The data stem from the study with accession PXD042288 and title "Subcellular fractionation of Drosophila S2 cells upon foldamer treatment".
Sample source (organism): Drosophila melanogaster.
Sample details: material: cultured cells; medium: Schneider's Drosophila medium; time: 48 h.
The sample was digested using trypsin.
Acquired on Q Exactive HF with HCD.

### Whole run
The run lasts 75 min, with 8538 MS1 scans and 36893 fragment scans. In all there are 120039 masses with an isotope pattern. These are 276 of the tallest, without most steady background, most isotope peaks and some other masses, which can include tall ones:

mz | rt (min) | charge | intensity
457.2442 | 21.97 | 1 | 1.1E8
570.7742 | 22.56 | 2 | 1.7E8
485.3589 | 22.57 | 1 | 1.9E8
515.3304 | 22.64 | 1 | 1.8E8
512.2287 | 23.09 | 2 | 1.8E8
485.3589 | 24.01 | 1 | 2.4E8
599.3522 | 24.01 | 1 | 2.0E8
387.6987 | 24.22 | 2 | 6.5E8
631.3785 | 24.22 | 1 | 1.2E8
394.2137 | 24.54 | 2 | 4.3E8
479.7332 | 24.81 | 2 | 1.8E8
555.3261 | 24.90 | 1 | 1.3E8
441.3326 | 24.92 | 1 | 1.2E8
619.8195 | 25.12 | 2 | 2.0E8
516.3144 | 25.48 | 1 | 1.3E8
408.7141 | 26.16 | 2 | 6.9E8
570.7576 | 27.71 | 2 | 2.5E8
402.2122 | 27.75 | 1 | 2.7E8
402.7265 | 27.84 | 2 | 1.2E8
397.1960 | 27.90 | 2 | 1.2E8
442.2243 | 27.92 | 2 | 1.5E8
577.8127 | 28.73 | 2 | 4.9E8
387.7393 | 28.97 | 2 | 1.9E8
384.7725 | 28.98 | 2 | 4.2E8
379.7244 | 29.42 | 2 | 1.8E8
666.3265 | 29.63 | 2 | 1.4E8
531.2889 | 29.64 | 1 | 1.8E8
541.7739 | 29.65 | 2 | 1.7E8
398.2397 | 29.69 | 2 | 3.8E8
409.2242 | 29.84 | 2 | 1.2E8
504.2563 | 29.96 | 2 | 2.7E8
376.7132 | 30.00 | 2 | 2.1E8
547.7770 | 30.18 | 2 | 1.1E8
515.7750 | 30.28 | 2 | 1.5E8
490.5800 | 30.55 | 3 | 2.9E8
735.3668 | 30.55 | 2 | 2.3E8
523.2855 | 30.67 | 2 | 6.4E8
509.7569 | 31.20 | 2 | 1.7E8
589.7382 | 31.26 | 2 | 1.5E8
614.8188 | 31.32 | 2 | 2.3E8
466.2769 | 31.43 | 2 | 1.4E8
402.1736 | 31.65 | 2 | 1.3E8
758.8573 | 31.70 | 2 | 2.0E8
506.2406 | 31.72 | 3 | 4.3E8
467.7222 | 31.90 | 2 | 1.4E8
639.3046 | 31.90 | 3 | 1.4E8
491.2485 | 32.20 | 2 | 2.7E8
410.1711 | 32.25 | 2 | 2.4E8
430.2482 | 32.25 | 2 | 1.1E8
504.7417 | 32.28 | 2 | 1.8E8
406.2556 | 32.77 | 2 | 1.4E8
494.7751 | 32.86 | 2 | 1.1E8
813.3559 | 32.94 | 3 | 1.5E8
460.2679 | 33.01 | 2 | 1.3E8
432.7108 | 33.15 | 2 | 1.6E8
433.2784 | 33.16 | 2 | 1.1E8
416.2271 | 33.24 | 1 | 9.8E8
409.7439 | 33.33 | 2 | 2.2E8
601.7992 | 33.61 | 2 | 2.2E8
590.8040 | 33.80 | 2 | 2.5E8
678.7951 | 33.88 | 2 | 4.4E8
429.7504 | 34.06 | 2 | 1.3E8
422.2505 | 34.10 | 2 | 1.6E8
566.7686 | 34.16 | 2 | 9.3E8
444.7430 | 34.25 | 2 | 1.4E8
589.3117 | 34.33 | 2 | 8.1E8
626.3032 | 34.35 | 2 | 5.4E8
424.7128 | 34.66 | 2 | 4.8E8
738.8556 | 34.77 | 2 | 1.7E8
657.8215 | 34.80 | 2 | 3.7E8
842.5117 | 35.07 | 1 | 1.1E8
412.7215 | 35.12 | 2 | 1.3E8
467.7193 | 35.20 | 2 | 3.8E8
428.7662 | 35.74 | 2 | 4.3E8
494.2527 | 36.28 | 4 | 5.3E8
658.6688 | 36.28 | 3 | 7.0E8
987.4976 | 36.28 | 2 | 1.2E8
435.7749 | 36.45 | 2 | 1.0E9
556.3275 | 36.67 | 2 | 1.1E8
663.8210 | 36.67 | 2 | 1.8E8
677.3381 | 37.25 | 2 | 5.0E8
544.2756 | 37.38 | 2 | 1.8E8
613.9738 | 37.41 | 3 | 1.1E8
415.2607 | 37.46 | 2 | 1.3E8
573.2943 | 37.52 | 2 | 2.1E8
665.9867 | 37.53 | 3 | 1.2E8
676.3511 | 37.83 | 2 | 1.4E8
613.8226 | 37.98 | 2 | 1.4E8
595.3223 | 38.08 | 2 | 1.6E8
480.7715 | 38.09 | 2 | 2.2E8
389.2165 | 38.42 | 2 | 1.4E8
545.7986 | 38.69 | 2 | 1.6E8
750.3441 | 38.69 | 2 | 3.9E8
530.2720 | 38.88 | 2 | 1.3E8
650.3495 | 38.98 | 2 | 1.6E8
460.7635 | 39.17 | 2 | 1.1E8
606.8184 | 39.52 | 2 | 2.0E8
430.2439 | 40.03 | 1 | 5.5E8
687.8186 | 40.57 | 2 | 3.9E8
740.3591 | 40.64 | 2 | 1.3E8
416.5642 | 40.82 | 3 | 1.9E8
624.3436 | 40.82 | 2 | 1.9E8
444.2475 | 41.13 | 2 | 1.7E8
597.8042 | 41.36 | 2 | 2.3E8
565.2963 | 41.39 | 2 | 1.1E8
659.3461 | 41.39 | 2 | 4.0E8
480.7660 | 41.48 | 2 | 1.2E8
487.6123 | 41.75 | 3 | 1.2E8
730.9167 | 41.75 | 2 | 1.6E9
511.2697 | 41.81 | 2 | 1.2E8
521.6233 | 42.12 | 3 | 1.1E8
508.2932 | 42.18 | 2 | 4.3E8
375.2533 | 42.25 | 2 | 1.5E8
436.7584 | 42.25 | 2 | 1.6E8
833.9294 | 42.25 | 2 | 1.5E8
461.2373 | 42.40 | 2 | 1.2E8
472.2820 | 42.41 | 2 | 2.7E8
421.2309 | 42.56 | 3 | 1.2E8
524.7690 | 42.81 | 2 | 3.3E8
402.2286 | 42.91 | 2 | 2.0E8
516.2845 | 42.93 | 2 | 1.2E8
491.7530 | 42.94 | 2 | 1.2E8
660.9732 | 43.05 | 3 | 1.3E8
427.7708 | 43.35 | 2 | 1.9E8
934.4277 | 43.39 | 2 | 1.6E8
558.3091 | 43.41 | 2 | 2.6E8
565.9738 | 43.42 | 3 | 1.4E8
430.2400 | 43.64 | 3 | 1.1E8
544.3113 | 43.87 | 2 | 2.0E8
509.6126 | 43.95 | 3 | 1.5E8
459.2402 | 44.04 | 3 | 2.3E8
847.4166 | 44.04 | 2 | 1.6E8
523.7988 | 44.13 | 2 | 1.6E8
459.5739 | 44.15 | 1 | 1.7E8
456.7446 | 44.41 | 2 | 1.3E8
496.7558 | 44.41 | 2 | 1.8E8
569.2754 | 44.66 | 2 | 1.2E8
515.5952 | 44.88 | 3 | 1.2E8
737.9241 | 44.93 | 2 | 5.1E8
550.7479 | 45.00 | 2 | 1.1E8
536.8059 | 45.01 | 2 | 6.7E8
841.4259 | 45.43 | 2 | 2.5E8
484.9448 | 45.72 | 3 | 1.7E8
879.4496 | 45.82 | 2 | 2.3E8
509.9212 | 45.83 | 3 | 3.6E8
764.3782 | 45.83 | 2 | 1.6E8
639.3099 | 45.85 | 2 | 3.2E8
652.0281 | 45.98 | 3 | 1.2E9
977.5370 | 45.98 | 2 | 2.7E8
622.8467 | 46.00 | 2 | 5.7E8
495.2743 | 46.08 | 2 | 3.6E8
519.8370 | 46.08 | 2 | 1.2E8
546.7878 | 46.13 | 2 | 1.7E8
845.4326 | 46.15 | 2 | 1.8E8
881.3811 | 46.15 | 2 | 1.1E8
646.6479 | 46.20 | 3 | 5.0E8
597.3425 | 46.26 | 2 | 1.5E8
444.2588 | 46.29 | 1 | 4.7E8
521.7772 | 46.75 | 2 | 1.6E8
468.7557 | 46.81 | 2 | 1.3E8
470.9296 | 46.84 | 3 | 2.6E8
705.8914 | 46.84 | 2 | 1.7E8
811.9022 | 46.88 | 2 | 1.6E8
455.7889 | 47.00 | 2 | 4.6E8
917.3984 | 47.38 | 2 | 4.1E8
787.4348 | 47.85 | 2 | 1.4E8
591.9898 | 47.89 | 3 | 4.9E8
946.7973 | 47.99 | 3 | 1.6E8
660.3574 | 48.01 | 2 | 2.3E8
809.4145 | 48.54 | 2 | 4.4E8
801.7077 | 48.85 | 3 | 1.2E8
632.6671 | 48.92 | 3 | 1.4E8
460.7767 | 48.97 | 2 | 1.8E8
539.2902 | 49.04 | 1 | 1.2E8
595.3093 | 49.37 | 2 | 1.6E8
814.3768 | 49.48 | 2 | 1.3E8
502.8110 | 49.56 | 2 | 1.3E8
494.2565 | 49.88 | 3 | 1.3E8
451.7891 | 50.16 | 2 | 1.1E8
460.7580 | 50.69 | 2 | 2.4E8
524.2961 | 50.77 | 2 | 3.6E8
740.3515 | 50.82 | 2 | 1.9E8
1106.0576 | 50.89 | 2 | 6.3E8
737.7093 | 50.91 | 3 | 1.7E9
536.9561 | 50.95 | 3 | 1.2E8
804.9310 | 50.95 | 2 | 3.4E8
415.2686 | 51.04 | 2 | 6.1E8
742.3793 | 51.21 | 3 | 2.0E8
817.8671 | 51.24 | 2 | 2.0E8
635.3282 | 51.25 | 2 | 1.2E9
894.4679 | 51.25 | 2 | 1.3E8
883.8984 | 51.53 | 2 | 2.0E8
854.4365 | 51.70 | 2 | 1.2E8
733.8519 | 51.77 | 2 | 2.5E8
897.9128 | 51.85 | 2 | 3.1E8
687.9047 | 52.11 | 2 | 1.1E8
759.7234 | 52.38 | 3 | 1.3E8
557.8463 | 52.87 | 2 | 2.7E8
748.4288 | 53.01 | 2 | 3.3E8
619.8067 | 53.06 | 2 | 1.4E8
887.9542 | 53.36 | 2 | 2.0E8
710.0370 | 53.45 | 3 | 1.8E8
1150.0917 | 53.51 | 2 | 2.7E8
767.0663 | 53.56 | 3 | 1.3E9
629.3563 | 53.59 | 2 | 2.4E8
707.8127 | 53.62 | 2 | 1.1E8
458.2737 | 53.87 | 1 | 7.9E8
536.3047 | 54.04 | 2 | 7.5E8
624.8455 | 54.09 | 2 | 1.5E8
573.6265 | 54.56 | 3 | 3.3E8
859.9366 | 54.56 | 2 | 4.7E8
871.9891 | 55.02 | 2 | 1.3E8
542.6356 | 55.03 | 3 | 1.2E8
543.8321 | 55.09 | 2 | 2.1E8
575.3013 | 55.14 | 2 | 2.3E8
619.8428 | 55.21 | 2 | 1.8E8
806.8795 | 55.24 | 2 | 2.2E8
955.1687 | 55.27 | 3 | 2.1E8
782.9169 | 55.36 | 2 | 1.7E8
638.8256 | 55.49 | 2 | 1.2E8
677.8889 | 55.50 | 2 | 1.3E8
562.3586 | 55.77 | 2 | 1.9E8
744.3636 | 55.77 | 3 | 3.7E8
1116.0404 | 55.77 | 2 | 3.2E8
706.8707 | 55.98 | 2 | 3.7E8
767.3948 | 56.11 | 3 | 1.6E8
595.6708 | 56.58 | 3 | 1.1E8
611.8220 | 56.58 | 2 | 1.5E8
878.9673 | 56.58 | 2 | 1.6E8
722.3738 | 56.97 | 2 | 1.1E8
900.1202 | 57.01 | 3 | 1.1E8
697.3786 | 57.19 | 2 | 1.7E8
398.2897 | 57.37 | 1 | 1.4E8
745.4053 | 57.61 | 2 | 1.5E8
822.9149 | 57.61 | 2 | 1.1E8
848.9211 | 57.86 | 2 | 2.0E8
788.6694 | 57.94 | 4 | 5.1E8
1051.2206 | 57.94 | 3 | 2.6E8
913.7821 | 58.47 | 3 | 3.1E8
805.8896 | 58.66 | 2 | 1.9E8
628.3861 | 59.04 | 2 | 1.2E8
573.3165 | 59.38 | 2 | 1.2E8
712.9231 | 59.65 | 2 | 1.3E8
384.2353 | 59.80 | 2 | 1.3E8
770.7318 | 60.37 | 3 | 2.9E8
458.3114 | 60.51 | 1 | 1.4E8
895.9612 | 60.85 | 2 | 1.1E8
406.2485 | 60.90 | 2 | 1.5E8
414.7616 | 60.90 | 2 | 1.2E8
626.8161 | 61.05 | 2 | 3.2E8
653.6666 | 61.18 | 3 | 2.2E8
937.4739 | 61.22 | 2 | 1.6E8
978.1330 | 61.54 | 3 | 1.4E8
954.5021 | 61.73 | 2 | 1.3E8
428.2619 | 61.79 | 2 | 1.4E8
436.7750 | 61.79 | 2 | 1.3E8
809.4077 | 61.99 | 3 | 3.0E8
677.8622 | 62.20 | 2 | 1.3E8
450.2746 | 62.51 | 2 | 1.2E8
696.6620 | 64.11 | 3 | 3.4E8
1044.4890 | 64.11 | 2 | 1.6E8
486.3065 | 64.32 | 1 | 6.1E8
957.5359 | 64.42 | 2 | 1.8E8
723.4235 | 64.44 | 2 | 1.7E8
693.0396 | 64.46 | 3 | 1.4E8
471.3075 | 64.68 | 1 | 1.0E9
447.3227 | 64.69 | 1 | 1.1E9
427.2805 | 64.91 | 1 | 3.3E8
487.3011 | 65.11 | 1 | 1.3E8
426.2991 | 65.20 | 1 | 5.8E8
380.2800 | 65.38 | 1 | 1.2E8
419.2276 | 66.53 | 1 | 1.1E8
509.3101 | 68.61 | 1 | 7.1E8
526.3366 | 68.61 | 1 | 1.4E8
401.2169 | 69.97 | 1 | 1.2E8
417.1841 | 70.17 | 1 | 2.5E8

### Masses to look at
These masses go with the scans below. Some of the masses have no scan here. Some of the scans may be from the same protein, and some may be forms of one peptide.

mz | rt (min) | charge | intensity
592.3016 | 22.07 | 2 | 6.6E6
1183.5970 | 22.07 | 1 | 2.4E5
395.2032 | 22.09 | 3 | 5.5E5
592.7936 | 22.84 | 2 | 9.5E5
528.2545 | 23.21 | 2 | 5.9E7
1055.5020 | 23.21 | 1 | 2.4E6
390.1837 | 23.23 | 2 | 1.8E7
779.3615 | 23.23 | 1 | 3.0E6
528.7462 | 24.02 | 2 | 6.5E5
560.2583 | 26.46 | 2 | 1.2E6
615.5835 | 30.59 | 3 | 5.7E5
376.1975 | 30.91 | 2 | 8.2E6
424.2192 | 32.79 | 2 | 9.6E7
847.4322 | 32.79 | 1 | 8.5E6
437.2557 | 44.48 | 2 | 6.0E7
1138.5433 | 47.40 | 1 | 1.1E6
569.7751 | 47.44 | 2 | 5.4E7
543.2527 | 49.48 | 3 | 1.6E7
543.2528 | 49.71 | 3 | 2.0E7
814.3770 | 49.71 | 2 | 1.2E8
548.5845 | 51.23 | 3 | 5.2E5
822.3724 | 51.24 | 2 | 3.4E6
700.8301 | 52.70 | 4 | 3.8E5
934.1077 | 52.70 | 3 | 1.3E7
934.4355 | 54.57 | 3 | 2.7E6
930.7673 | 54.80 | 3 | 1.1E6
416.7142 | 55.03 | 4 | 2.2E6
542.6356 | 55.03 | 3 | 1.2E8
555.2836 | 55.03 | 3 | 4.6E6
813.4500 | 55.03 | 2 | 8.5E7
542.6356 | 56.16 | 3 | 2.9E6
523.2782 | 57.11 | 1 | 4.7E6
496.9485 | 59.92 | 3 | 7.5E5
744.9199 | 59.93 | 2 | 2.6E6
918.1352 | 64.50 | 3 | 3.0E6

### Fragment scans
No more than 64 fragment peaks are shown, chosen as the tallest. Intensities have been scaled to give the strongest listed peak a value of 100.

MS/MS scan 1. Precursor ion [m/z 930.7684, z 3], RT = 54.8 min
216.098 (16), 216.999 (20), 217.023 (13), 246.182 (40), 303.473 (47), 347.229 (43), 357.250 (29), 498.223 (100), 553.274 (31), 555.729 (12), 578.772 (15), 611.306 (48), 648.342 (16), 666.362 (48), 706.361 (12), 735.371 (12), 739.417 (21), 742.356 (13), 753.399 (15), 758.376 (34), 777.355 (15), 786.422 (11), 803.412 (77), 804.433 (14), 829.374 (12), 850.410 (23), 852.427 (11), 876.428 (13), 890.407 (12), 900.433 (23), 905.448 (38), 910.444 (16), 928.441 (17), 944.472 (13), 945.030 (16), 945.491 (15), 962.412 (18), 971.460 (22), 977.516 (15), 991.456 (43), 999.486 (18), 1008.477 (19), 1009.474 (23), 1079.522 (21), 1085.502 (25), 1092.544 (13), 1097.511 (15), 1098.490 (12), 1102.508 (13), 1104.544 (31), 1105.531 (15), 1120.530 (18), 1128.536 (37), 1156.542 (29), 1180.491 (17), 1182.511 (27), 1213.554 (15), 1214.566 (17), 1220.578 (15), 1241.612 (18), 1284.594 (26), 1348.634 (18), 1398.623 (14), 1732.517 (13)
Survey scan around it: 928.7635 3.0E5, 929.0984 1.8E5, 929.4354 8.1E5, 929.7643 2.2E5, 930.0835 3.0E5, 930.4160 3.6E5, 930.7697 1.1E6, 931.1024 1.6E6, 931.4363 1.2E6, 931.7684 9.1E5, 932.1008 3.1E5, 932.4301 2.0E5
Interpreted peaks: 246.182 -> y2; 347.229 -> y3; 498.223 -> y4; 611.306 -> y5; 758.376 -> y6; 905.448 -> y7; 1120.530 -> y9; 553.274 -> b6; 666.362 -> b7; 753.399 -> b8; 900.433 -> b9; 971.460 -> b10; 1085.502 -> b11; 1156.542 -> b12; 578.772 -> b12^2; 1213.554 -> b13; 1284.594 -> b14; 1398.623 -> b15; 1102.508 -> y9-H2O; 648.342 -> b7-H2O; 735.371 -> b8-H2O; 1092.544 -> b12-CH4SO; 216.098 -> internal-NT; 1214.566 -> b13 M+1
Match: HTGSGILSM[+15.9949]ANAGANTNGSQFFIC[+47.9847]TVK (40%)

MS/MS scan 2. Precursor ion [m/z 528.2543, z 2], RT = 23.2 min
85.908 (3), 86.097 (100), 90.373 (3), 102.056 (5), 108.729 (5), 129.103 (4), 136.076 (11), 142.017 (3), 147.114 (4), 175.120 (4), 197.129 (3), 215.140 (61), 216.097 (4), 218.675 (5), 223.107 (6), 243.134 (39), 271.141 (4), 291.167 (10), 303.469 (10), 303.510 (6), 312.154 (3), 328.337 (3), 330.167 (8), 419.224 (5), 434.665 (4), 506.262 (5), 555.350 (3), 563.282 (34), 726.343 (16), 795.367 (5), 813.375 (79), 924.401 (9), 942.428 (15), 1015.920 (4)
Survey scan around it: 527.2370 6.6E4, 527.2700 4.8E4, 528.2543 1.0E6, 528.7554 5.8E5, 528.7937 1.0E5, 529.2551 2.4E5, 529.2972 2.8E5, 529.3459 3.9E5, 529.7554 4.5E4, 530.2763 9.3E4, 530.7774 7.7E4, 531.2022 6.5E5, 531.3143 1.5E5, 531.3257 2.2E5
Interpreted peaks: 147.114 -> y1; 291.167 -> y3; 419.224 -> y4; 506.262 -> y5; 563.282 -> y6; 726.343 -> y7; 813.375 -> y8; 942.428 -> y9; 243.134 -> b2; 330.167 -> b3; 129.103 -> y1-H2O; 795.367 -> y8-H2O; 924.401 -> y9-H2O; 312.154 -> b3-H2O; 215.140 -> a2; 216.097 -> internal-SQ; 86.097 -> immonium L/I; 102.056 -> immonium E; 136.076 -> immonium Y
Match: IESYGSQSGK (99%)

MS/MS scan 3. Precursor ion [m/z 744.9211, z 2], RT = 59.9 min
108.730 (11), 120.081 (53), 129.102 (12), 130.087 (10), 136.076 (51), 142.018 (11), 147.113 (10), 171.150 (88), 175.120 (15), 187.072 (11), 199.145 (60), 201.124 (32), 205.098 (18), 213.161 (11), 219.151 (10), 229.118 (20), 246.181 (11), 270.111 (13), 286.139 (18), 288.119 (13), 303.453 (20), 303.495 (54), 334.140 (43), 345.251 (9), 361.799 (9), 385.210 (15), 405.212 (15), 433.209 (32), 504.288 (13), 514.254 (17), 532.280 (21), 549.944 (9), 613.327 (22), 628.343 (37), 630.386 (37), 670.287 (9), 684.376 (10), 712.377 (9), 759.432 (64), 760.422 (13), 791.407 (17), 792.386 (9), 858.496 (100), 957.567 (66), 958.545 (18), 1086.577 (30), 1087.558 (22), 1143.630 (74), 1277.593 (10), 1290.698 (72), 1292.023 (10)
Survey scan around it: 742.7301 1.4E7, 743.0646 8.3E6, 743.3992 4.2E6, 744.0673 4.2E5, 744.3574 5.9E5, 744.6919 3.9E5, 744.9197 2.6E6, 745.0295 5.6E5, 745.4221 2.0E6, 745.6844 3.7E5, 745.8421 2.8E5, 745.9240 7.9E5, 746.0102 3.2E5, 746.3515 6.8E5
Interpreted peaks: 147.113 -> y1; 246.181 -> y2; 345.251 -> y3; 630.386 -> y6; 759.432 -> y7; 858.496 -> y8; 957.567 -> y9; 1143.630 -> y11; 1290.698 -> y12; 199.145 -> b2; 532.280 -> b5; 129.102 -> y1-H2O; 130.087 -> y1-NH3; 171.150 -> a2; 187.072 -> internal-GE; 201.124 -> internal-EV-CO; 205.098 -> internal-FG; 229.118 -> internal-EV; 286.139 -> internal-GEV; 334.140 -> internal-FGE; 385.210 -> internal-GEVV; 433.209 -> internal-VFGE; 120.081 -> immonium F
Match: VVFGEVVEGLDVVK (99%)

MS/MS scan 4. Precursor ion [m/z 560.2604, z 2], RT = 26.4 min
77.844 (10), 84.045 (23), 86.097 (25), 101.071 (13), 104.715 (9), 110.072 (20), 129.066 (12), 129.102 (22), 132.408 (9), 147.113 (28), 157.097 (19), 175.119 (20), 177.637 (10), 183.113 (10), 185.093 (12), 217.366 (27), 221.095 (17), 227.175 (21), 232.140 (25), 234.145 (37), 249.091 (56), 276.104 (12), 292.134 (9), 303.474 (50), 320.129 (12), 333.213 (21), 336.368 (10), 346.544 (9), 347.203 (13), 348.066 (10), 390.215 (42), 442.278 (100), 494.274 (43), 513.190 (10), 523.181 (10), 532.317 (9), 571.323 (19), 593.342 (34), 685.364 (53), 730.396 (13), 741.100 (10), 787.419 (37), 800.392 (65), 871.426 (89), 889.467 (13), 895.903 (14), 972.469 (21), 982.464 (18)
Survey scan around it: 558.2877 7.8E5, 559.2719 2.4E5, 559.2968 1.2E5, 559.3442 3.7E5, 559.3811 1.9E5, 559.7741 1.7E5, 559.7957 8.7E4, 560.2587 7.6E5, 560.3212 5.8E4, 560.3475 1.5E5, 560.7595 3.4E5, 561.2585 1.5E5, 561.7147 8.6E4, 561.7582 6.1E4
Interpreted peaks: 175.119 -> y1; 232.140 -> y2; 442.278 -> y4; 571.323 -> y5; 685.364 -> y6; 800.392 -> y7; 871.426 -> y8; 972.469 -> y9; 249.091 -> b2; 320.129 -> b3; 185.093 -> b2-CH4SO; 221.095 -> a2; 292.134 -> a3; 84.045 -> immonium E-H2O; 86.097 -> immonium L/I
Match: M[+15.9949]TADNEPLGR (99%)

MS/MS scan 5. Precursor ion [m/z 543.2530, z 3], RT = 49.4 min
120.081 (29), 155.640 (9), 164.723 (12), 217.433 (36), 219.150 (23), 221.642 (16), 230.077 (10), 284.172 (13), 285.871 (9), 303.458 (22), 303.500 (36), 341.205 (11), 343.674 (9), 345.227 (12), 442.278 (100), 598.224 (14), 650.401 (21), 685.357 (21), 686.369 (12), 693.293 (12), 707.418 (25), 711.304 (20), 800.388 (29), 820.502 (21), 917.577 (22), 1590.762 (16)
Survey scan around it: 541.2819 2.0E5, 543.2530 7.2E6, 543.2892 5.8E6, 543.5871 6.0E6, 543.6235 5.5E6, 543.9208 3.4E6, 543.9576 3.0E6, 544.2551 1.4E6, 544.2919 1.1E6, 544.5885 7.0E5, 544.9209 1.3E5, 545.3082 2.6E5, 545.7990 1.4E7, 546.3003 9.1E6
Relative to scan 4, the neutral mass is about 508.23 Da heavier. Recurring here: that scan's y4, y6 and y7.
Interpreted peaks: 345.227 -> y3; 442.278 -> y4; 221.642 -> y4^2; 685.357 -> y6; 800.388 -> y7; 219.150 -> a2; 230.077 -> internal-DN; 120.081 -> immonium F
Match: VFFDM[+15.9949]TADNEPLGR (90%)
Probably mixed in: SM[+15.9949]DTFLPLGPAVVHK, charge 3, m/z 543.29; its peaks: 284.172 -> y2; 650.401 -> y6; 707.418 -> y7; 711.304 -> b6; 820.502 -> y8

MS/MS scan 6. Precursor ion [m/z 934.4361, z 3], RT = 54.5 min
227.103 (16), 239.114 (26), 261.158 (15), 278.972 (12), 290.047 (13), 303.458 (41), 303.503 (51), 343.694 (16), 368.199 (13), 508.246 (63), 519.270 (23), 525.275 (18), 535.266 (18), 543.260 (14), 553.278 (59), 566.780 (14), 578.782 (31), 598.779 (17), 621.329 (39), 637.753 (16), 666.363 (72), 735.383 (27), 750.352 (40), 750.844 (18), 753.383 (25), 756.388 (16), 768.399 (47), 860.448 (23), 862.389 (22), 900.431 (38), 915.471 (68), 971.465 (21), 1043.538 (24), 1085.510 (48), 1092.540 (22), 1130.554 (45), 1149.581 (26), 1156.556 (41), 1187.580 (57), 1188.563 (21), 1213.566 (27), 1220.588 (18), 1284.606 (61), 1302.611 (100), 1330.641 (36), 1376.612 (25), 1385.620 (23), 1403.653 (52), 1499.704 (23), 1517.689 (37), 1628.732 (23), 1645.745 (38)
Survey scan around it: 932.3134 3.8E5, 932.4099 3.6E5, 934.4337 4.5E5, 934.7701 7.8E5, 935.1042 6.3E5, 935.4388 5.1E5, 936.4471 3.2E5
Interpreted peaks: 508.246 -> y4; 621.329 -> y5; 768.399 -> y6; 915.471 -> y7; 1043.538 -> y8; 1130.554 -> y9; 1187.580 -> y10; 1302.611 -> y11; 1403.653 -> y12; 1517.689 -> y13; 1645.745 -> y15; 239.114 -> b2; 553.278 -> b6; 666.363 -> b7; 753.383 -> b8; 900.431 -> b9; 971.465 -> b10; 1085.510 -> b11; 543.260 -> b11^2; 1156.556 -> b12; 578.782 -> b12^2; 1213.566 -> b13; 1284.606 -> b14; 1499.704 -> b16; 750.352 -> b16^2; 1385.620 -> y12-H2O; 750.844 -> y13-NH3^2; 1628.732 -> y15-NH3; 535.266 -> b6-H2O; 735.383 -> b8-H2O; 368.199 -> b8-H2O^2; 598.779 -> b13-NH3^2; 261.158 -> internal-FI
Match: HTGSGILSM[+15.9949]ANAGANTN[+0.9840]GSQFFIC[+58.0055]TVK (85%)

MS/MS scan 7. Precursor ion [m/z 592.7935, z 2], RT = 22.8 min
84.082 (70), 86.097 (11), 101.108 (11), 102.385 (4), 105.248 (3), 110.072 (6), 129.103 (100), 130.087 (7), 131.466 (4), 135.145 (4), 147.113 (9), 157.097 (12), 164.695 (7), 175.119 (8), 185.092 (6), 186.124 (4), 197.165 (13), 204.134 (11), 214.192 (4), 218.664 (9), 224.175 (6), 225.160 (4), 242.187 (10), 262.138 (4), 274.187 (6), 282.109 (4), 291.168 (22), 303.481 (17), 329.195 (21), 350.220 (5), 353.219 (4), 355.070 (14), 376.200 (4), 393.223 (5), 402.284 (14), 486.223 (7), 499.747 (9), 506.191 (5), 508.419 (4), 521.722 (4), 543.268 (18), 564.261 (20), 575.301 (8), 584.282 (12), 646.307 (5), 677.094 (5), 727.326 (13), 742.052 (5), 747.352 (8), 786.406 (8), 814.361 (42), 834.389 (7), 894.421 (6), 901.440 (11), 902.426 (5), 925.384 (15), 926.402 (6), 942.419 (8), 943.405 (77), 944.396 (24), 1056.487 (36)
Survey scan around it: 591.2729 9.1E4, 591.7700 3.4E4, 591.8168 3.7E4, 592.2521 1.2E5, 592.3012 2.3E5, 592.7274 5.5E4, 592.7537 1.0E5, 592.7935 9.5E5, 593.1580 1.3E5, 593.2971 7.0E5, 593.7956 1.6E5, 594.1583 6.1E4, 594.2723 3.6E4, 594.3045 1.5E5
Interpreted peaks: 147.113 -> y1; 204.134 -> y2; 291.168 -> y3; 564.261 -> y6; 727.326 -> y7; 814.361 -> y8; 943.405 -> y9; 1056.487 -> y10; 242.187 -> b2; 894.421 -> b8; 129.103 -> y1-H2O; 130.087 -> y1-NH3; 186.124 -> y2-H2O; 925.384 -> y9-H2O; 224.175 -> b2-H2O; 225.160 -> b2-NH3; 353.219 -> b3-H2O; 101.108 -> a1; 214.192 -> a2; 584.282 -> precursor-NH3^2; 84.082 -> immonium K-NH3; 86.097 -> immonium L/I
Match: KIESYGSQ[+0.9840]SGK (95%)

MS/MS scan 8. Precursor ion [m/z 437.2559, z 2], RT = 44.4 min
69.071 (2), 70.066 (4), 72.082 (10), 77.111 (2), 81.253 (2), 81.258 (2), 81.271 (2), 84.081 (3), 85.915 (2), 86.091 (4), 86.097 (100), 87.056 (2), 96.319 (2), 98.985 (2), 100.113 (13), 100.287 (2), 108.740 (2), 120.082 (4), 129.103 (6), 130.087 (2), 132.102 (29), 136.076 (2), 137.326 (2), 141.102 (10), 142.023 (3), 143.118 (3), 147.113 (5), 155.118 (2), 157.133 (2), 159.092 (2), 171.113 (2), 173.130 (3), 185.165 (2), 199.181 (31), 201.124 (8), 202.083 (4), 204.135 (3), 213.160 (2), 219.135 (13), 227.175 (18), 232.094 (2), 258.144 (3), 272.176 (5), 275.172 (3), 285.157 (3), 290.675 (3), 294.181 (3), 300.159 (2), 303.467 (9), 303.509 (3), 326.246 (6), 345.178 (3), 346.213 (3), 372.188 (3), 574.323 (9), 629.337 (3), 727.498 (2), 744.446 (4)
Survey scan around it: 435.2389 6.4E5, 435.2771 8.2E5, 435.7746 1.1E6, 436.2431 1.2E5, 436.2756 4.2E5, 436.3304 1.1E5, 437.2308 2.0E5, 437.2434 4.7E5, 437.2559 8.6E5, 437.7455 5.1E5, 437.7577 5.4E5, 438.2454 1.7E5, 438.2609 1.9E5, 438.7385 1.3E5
Interpreted peaks: none made
Match: no reliable match

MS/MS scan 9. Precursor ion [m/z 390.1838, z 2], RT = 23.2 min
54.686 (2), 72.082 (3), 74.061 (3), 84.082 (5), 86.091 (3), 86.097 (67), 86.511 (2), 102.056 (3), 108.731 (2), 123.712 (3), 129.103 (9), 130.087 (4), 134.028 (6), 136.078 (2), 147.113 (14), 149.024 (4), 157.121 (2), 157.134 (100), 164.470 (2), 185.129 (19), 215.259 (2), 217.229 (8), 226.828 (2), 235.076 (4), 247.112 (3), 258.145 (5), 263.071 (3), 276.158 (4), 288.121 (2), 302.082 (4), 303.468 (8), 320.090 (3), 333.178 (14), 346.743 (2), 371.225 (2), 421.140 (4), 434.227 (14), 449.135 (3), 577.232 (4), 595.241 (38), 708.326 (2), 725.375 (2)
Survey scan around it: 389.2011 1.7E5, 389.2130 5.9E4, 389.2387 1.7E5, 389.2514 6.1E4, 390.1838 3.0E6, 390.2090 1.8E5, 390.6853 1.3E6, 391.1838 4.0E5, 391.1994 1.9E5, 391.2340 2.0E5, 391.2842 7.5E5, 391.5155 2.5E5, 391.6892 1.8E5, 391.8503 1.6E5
Interpreted peaks: 147.113 -> y1; 276.158 -> y2; 333.178 -> y3; 434.227 -> y4; 595.241 -> y5; 708.326 -> y6; 185.129 -> b2; 129.103 -> y1-H2O; 130.087 -> y1-NH3; 258.145 -> y2-H2O; 577.232 -> y5-H2O; 157.134 -> a2; 235.076 -> internal-C[+58.0055]T-CO; 263.071 -> internal-C[+58.0055]T; 288.121 -> internal-TGE; 302.082 -> internal-C[+58.0055]TG-H2O; 320.090 -> internal-C[+58.0055]TG; 449.135 -> internal-C[+58.0055]TGE; 74.061 -> immonium T; 84.082 -> immonium K-NH3; 86.097 -> immonium L/I; 102.056 -> immonium E
Match: ALC[+58.0055]TGEK (90%)

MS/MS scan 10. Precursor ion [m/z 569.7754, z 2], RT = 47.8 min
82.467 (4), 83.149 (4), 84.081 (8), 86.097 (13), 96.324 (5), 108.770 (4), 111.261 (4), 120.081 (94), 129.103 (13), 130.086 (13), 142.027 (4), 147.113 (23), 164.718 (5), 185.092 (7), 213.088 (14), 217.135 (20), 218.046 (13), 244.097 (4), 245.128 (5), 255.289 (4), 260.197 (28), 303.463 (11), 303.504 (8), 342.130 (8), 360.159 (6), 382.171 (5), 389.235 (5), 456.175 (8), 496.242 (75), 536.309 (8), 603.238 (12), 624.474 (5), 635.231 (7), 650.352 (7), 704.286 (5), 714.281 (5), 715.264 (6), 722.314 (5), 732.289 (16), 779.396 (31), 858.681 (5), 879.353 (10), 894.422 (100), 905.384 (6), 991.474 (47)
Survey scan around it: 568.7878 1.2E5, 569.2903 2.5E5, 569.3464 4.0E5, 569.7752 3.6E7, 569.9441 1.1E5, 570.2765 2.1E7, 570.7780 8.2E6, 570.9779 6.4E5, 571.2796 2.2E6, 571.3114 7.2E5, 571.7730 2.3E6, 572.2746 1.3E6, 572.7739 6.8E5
Interpreted peaks: 147.113 -> y1; 260.197 -> y2; 536.309 -> y4; 650.352 -> y5; 779.396 -> y6; 894.422 -> y7; 991.474 -> y8; 496.242 -> y8^2; 245.128 -> b2; 360.159 -> b3; 603.238 -> b5; 879.353 -> b7; 129.103 -> y1-H2O; 130.086 -> y1-NH3; 217.135 -> a2; 185.092 -> internal-PD-CO; 213.088 -> internal-PD; 342.130 -> internal-PDE; 456.175 -> internal-PDEN; 732.289 -> internal-PDENFE; 84.081 -> immonium K-NH3; 86.097 -> immonium L/I; 120.081 -> immonium F
Match: FPDENFELK (99%)

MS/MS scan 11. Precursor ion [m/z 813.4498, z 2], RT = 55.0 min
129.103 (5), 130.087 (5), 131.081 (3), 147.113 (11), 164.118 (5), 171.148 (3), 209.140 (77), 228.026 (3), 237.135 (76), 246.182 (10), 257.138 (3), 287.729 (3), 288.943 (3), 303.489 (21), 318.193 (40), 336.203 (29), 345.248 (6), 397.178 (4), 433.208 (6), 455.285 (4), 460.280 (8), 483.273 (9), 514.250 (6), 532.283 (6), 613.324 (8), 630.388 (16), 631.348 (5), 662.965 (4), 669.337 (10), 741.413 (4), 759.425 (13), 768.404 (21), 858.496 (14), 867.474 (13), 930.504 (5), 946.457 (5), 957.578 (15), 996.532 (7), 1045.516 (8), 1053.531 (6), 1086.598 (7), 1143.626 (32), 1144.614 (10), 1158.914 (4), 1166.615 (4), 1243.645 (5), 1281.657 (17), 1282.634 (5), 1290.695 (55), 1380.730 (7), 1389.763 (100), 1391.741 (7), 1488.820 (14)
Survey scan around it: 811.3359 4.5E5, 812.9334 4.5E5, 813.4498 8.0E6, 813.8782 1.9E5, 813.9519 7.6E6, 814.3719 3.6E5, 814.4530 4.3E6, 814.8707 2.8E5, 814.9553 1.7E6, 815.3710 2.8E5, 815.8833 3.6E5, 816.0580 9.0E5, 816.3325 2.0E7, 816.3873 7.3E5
Compared with scan 3, the neutral mass is about 137.06 Da heavier. The peaks in common include that scan's y2, y3, y6, y7, y8, y9, y11 and y12. Shifted by that mass: scan 3's b2 to 336.203 (b3 here), b5 to 669.337 (b6 here).
Interpreted peaks: 147.113 -> y1; 246.182 -> y2; 345.248 -> y3; 460.280 -> y4; 630.388 -> y6; 759.425 -> y7; 858.496 -> y8; 957.578 -> y9; 1086.598 -> y10; 1143.626 -> y11; 1290.695 -> y12; 1389.763 -> y13; 1488.820 -> y14; 237.135 -> b2; 336.203 -> b3; 483.273 -> b4; 669.337 -> b6; 768.404 -> b7; 867.474 -> b8; 996.532 -> b9; 1053.531 -> b10; 1166.615 -> b11; 1281.657 -> b12; 1380.730 -> b13; 129.103 -> y1-H2O; 130.087 -> y1-NH3; 741.413 -> y7-H2O; 318.193 -> b3-H2O; 209.140 -> a2; 433.208 -> internal-VFGE
Match: HVVFGEVVEGLDVVK (99%)

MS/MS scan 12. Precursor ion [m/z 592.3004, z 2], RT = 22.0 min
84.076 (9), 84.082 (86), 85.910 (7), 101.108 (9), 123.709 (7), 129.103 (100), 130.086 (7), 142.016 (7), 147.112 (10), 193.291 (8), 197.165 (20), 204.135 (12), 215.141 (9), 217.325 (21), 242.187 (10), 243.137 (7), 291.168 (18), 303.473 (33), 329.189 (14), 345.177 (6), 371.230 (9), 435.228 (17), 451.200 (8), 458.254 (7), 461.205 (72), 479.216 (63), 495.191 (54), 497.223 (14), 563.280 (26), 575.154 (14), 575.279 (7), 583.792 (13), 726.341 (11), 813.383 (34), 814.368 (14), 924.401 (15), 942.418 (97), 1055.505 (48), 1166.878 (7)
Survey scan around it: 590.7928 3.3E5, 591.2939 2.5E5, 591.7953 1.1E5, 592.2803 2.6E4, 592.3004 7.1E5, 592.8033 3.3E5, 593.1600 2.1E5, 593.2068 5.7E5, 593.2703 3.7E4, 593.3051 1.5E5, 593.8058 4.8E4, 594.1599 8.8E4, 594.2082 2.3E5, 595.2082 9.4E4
Against scan 7, this peptide measures about 0.99 Da lighter. Shared peaks include scan 7's b2, y1, y2 and y3. Shifted by that mass: scan 7's y6 to 563.280, y7 to 726.341, y8 to 813.383, y9 to 942.418, y10 to 1055.505.
Interpreted peaks: 147.112 -> y1; 204.135 -> y2; 291.168 -> y3; 563.280 -> y6; 726.341 -> y7; 813.383 -> y8; 942.418 -> y9; 1055.505 -> y10; 242.187 -> b2; 371.230 -> b3; 129.103 -> y1-H2O; 130.086 -> y1-NH3; 924.401 -> y9-H2O; 101.108 -> a1; 583.792 -> precursor-NH3^2; 84.082 -> immonium K-NH3
Match: KIESYGSQSGK (99%)

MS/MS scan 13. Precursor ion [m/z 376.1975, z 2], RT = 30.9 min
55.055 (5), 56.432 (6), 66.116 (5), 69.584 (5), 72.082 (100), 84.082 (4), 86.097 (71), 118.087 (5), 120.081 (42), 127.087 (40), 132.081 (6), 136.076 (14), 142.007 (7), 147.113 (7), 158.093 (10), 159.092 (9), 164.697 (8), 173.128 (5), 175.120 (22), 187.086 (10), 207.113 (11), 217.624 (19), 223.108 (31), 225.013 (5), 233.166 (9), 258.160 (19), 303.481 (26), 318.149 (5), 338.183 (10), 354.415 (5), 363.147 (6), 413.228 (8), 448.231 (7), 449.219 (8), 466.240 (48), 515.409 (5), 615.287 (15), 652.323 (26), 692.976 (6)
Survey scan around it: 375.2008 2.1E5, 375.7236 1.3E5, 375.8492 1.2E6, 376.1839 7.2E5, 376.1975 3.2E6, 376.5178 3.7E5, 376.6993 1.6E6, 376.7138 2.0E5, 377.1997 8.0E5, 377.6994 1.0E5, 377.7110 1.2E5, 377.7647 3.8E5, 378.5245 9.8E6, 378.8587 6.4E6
Interpreted peaks: none made
Match: unidentified

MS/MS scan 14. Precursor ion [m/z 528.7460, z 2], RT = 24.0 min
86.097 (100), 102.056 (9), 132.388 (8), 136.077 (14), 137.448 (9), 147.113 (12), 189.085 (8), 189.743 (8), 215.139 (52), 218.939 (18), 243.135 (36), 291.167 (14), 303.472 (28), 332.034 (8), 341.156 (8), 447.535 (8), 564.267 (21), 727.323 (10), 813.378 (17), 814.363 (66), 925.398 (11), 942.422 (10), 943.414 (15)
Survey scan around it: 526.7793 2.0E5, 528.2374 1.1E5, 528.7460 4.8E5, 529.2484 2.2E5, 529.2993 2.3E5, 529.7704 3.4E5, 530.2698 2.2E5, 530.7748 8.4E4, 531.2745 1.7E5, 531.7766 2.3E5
Against scan 2, this peptide measures about 0.98 Da heavier. Recurring here: scan 2's b2, y1 and y3. Moved by the same mass: that scan's y6 to 564.267, y7 to 727.323, y8 to 814.363, y9 to 943.414.
Interpreted peaks: 147.113 -> y1; 291.167 -> y3; 564.267 -> y6; 727.323 -> y7; 814.363 -> y8; 943.414 -> y9; 243.135 -> b2; 925.398 -> y9-H2O; 215.139 -> a2; 86.097 -> immonium L/I; 102.056 -> immonium E; 136.077 -> immonium Y
Match: IESYGSQ[+0.9840]SGK (95%)

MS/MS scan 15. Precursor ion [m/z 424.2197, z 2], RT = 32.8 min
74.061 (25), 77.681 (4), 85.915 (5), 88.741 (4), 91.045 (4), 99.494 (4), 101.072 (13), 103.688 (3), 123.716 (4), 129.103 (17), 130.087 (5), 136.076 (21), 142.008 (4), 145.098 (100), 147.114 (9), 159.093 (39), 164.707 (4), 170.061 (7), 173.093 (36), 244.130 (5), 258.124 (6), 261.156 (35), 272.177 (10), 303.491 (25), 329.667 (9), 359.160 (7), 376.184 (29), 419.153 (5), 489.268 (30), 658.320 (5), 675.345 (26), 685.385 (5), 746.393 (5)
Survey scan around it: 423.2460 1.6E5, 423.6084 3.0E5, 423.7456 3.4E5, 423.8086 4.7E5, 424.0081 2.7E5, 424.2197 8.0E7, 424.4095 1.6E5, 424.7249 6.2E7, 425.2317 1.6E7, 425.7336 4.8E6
Interpreted peaks: 147.114 -> y1; 261.156 -> y2; 376.184 -> y3; 489.268 -> y4; 675.345 -> y5; 746.393 -> y6; 173.093 -> b2; 129.103 -> y1-H2O; 130.087 -> y1-NH3; 244.130 -> y2-NH3; 359.160 -> y3-NH3; 658.320 -> y5-NH3; 329.667 -> y5-NH3^2; 74.061 -> a1; 145.098 -> a2; 258.124 -> internal-AW; 159.093 -> immonium W
Match: TAWLDNK (99%)

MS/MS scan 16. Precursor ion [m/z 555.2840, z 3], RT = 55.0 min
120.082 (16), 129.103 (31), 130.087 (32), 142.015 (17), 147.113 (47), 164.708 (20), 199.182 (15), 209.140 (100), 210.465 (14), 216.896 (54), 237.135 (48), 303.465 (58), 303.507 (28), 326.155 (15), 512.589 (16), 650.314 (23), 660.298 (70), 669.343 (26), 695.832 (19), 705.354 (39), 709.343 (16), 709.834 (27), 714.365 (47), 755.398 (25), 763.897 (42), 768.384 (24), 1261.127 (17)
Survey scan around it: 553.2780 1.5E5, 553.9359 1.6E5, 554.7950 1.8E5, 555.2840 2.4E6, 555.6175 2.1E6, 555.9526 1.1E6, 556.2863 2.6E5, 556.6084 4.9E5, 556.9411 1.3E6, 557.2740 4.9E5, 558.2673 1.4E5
Interpreted peaks: 147.113 -> y1; 714.365 -> y13^2; 763.897 -> y14^2; 237.135 -> b2; 669.343 -> b6; 660.298 -> b12^2; 709.834 -> b13^2; 129.103 -> y1-H2O; 130.087 -> y1-NH3; 705.354 -> y13-H2O^2; 209.140 -> a2; 120.082 -> immonium F
Match: HVVFGEVVEGLDVVK and a calcium ion in place of two protons (+37.947 Da), position not fixed by the fragments (40%)

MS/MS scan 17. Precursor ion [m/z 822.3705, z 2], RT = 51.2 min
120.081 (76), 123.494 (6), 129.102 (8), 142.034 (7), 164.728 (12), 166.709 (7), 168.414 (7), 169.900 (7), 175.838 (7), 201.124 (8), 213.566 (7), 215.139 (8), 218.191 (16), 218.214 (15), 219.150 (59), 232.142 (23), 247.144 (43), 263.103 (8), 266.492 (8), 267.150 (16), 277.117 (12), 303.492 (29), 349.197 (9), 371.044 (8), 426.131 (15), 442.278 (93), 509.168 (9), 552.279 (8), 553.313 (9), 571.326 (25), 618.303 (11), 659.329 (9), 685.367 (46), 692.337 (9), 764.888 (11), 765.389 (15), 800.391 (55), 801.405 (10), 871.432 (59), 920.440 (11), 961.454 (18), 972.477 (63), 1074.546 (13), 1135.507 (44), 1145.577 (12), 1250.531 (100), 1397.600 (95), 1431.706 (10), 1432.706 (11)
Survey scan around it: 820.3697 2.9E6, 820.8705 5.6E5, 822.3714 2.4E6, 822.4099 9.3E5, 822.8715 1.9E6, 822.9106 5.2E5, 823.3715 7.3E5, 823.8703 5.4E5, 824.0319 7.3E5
Against scan 5, this peptide measures about 15.99 Da heavier. Shared peaks include that scan's y4, y6 and y7.
Interpreted peaks: 232.142 -> y2; 442.278 -> y4; 571.326 -> y5; 685.367 -> y6; 800.391 -> y7; 871.432 -> y8; 972.477 -> y9; 1135.507 -> y10; 1250.531 -> y11; 1397.600 -> y12; 247.144 -> b2; 553.313 -> y5-H2O; 219.150 -> a2; 263.103 -> internal-FD; 426.131 -> internal-FDM[+31.9898]; 120.081 -> immonium F
Match: VFFDM[+31.9898]TADNEPLGR (90%)

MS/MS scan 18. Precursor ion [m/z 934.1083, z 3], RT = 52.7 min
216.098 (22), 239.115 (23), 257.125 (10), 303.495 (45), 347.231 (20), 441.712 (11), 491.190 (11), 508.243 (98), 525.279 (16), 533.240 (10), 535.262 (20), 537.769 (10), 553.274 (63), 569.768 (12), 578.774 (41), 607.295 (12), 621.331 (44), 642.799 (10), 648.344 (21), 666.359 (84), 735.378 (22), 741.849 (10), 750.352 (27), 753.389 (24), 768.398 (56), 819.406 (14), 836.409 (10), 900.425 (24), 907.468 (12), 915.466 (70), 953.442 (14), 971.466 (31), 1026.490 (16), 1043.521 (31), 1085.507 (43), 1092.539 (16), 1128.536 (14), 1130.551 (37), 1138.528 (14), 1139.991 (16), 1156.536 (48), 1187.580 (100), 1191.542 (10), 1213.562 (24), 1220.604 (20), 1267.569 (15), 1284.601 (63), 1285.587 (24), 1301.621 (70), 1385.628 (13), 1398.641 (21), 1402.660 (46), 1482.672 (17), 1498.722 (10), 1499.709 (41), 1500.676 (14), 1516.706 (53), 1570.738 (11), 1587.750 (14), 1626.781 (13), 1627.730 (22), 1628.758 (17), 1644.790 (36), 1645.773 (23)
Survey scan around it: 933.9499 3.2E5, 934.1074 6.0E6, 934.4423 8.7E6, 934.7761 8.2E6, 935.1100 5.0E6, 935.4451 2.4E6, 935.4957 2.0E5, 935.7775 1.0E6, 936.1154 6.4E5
Relative to scan 6, the neutral mass is about 0.98 Da lighter. The peaks in common include that scan's b16^2, y4, y5, y6, y7, y8, y9 and y10. Moved by the same mass: that scan's y11 to 1301.621, y12 to 1402.660, y13 to 1516.706, y15 to 1644.790.
Interpreted peaks: 347.231 -> y3; 508.243 -> y4; 621.331 -> y5; 768.398 -> y6; 915.466 -> y7; 1043.521 -> y8; 1130.551 -> y9; 1187.580 -> y10; 1301.621 -> y11; 1402.660 -> y12; 1516.706 -> y13; 1587.750 -> y14; 1644.790 -> y15; 239.115 -> b2; 553.274 -> b6; 666.359 -> b7; 753.389 -> b8; 900.425 -> b9; 971.466 -> b10; 1085.507 -> b11; 1156.536 -> b12; 578.774 -> b12^2; 1213.562 -> b13; 607.295 -> b13^2; 1284.601 -> b14; 642.799 -> b14^2; 1398.641 -> b15; 1499.709 -> b16; 750.352 -> b16^2; 1026.490 -> y8-NH3; 1385.628 -> y12-NH3; 1498.722 -> y13-H2O; 1570.738 -> y14-NH3; 1626.781 -> y15-H2O; 1627.730 -> y15-NH3; 535.262 -> b6-H2O; 648.344 -> b7-H2O; 735.378 -> b8-H2O; 441.712 -> b9-H2O^2; 907.468 -> b10-CH4SO; 953.442 -> b10-H2O; 1092.539 -> b12-CH4SO; 1138.528 -> b12-H2O; 569.768 -> b12-H2O^2; 1220.604 -> b14-CH4SO; 1267.569 -> b14-NH3; 1482.672 -> b16-NH3; 525.279 -> a6; 216.098 -> internal-NT; 257.125 -> internal-ANA
Match: HTGSGILSM[+15.9949]ANAGANTNGSQFFIC[+58.0055]TVK (90%)

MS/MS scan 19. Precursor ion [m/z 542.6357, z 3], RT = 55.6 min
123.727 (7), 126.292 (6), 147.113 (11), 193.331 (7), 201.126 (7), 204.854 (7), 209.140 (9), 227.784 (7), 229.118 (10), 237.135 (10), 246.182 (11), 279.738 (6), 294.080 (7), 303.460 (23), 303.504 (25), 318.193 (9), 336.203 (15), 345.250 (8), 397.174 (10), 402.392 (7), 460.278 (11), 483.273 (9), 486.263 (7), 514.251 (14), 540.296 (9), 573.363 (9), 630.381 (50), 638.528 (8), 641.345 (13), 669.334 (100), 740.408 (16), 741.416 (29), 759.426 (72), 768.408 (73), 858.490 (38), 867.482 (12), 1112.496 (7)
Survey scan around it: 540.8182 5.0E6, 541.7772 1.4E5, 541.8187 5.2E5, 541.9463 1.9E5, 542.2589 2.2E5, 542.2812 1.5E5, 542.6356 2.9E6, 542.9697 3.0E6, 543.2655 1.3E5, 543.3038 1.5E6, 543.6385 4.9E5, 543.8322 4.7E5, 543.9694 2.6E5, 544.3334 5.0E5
Same neutral mass as scan 11, in a different charge state. Shared peaks include scan 11's b8, y1, y2, y3, y4, y6, y7 and y8.
Interpreted peaks: 147.113 -> y1; 246.182 -> y2; 345.250 -> y3; 460.278 -> y4; 573.363 -> y5; 630.381 -> y6; 759.426 -> y7; 858.490 -> y8; 237.135 -> b2; 336.203 -> b3; 483.273 -> b4; 540.296 -> b5; 669.334 -> b6; 768.408 -> b7; 867.482 -> b8; 740.408 -> b14^2; 741.416 -> y7-H2O; 318.193 -> b3-H2O; 209.140 -> a2; 641.345 -> a6; 201.126 -> internal-EV-CO; 229.118 -> internal-EV
Match: HVVFGEVVEGLDVVK (99%)

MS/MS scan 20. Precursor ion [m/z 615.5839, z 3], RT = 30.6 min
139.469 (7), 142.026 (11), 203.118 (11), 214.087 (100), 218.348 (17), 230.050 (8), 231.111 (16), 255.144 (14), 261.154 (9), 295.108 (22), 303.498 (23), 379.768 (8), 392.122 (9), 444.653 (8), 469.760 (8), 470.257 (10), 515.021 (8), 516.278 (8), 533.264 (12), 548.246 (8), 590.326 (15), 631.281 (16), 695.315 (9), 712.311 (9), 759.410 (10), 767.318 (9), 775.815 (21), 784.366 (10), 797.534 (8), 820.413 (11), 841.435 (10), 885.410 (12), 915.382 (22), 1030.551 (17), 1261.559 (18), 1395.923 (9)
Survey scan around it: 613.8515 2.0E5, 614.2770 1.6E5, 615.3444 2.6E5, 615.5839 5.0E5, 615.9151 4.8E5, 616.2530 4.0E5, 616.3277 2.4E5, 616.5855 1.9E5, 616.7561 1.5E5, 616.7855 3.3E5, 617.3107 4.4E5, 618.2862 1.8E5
Interpreted peaks: 261.154 -> y3; 533.264 -> y6; 784.366 -> y8; 885.410 -> y9; 1261.559 -> y13; 631.281 -> y13^2; 695.315 -> y14^2; 775.815 -> y15^2; 295.108 -> b2; 767.318 -> y15-NH3^2; 231.111 -> b2-CH4SO
Match: FM[+15.9949]C[+58.0055]QGGDFTNHNGTGGK (90%)

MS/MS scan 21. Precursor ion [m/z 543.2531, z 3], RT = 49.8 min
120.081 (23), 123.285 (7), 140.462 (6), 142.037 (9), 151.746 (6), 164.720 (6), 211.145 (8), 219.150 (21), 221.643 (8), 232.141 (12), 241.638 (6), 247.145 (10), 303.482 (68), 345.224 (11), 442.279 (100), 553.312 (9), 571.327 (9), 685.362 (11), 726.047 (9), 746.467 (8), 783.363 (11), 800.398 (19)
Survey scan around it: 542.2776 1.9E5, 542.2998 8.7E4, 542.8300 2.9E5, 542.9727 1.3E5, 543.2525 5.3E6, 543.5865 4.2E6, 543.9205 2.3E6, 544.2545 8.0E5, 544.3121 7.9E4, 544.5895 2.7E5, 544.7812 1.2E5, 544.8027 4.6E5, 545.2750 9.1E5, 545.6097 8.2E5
Same precursor as scan 5 and at about the same time. The peaks in common include scan 5's y3, y4, y4^2, y6 and y7.
Interpreted peaks: 232.141 -> y2; 345.224 -> y3; 442.279 -> y4; 221.643 -> y4^2; 571.327 -> y5; 685.362 -> y6; 800.398 -> y7; 247.145 -> b2; 553.312 -> y5-H2O; 783.363 -> y7-NH3; 219.150 -> a2; 211.145 -> internal-PL; 120.081 -> immonium F
Match: VFFDM[+15.9949]TADNEPLGR (99%)

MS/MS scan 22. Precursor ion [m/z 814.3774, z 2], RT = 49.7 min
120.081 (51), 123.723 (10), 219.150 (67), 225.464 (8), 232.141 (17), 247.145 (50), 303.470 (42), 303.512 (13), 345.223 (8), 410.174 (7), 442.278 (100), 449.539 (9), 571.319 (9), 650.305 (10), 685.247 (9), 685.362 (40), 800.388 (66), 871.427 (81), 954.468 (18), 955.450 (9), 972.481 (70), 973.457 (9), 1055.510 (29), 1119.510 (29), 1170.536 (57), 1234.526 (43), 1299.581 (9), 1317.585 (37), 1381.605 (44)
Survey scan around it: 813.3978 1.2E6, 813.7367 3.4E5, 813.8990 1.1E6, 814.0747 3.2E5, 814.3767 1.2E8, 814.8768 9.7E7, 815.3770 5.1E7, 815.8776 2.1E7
The same neutral mass as scan 21, in a different charge state and at about the same time. Recurring here: that scan's b2, y2, y3, y4, y5, y6 and y7.
Interpreted peaks: 232.141 -> y2; 345.223 -> y3; 442.278 -> y4; 571.319 -> y5; 685.362 -> y6; 800.388 -> y7; 871.427 -> y8; 972.481 -> y9; 1119.510 -> y10; 1234.526 -> y11; 1381.605 -> y12; 247.145 -> b2; 954.468 -> y9-H2O; 955.450 -> y9-NH3; 1055.510 -> y10-CH4SO; 1170.536 -> y11-CH4SO; 219.150 -> a2; 410.174 -> internal-FFD; 120.081 -> immonium F
Match: VFFDM[+15.9949]TADNEPLGR (99%)

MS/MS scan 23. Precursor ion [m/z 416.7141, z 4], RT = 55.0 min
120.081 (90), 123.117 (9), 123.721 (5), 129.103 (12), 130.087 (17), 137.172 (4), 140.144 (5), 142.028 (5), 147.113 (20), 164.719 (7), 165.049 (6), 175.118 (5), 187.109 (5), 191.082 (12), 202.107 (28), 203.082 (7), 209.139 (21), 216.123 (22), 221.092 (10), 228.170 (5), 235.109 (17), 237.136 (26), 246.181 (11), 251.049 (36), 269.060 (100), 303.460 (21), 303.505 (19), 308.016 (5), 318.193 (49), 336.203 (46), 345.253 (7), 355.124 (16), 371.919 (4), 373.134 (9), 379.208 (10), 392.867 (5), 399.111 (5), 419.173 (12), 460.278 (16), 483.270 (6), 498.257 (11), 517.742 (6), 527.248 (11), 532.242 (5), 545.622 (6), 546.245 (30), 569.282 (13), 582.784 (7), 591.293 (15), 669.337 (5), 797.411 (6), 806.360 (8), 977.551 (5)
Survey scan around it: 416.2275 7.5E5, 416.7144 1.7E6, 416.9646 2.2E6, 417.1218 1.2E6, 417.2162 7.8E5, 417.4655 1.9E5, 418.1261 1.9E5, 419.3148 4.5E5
Compared with scan 19, the neutral mass is about 37.94 Da heavier. Shared peaks include scan 19's b2, b3, b4, b6, y1, y2, y3 and y4.
Interpreted peaks: 147.113 -> y1; 246.181 -> y2; 345.253 -> y3; 460.278 -> y4; 498.257 -> y9^2; 591.293 -> y11^2; 237.136 -> b2; 336.203 -> b3; 483.270 -> b4; 669.337 -> b6; 517.742 -> b9^2; 546.245 -> b10^2; 129.103 -> y1-H2O; 130.087 -> y1-NH3; 228.170 -> y2-H2O; 582.784 -> y11-NH3^2; 318.193 -> b3-H2O; 209.139 -> a2; 120.081 -> immonium F
Match: HVVFGEVVEGLDVVK plus a calcium ion in place of two protons (+37.947 Da), site not determined (90%)

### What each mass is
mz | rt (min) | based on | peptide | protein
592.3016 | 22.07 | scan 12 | KIESYGSQSGK | Cyp1
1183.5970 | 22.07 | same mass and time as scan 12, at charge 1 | KIESYGSQSGK | Cyp1
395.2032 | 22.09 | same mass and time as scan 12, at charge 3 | KIESYGSQSGK | Cyp1
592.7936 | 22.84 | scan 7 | KIESYGSQ[+0.9840]SGK | Cyp1
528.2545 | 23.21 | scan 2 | IESYGSQSGK | Cyp1
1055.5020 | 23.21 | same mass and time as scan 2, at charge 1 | IESYGSQSGK | Cyp1
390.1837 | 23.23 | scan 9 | ALC[+58.0055]TGEK | Cyp1
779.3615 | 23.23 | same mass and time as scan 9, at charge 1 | ALC[+58.0055]TGEK | Cyp1
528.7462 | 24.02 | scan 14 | IESYGSQ[+0.9840]SGK | Cyp1
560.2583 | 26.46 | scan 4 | M[+15.9949]TADNEPLGR | Cyp1
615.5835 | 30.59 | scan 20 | FM[+15.9949]C[+58.0055]QGGDFTNHNGTGGK | Cyp1
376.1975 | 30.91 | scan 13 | unassigned | -
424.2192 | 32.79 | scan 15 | TAWLDNK | Cyp1
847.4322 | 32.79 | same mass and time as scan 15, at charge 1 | TAWLDNK | Cyp1
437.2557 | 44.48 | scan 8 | unassigned | -
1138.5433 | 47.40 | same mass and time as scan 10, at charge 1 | FPDENFELK | Cyp1
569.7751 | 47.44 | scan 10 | FPDENFELK | Cyp1
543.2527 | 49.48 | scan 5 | VFFDM[+15.9949]TADNEPLGR | Cyp1
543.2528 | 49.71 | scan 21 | VFFDM[+15.9949]TADNEPLGR | Cyp1
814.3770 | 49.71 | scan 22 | VFFDM[+15.9949]TADNEPLGR | Cyp1
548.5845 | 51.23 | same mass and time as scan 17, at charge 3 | VFFDM[+31.9898]TADNEPLGR | Cyp1
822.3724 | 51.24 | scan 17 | VFFDM[+31.9898]TADNEPLGR | Cyp1
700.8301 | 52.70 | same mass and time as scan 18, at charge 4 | HTGSGILSM[+15.9949]ANAGANTNGSQFFIC[+58.0055]TVK | Cyp1
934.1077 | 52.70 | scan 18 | HTGSGILSM[+15.9949]ANAGANTNGSQFFIC[+58.0055]TVK | Cyp1
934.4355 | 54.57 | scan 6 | HTGSGILSM[+15.9949]ANAGANTN[+0.9840]GSQFFIC[+58.0055]TVK | Cyp1
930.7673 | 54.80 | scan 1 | HTGSGILSM[+15.9949]ANAGANTNGSQFFIC[+47.9847]TVK (only a guess) | Cyp1, if the peptide is right
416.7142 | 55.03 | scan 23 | HVVFGEVVEGLDVVK with a calcium ion in place of two protons (+37.947 Da); the site is not settled | Cyp1
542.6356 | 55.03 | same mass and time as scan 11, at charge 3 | HVVFGEVVEGLDVVK | Cyp1
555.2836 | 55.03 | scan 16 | HVVFGEVVEGLDVVK with a calcium ion in place of two protons (+37.947 Da); the site is not settled (only a guess) | Cyp1, if the peptide is right
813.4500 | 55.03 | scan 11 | HVVFGEVVEGLDVVK | Cyp1
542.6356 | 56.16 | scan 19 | HVVFGEVVEGLDVVK | Cyp1
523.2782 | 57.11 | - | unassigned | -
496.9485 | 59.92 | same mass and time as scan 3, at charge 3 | VVFGEVVEGLDVVK | Cyp1
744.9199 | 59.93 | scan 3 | VVFGEVVEGLDVVK | Cyp1
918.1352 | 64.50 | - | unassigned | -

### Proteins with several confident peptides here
- Scans 2, 3, 4, 5, 6, 7, 9, 10, 11, 12, 14, 15, 17, 18, 19, 20, 21, 22 and 23: 11 peptides of Peptidyl-prolyl cis-trans isomerase (Cyp1, P25007). These scans cover residues 69-82, 101-107, 123-139 and 146-214 of its 227 residues. Scans 1 and 16 may belong here too.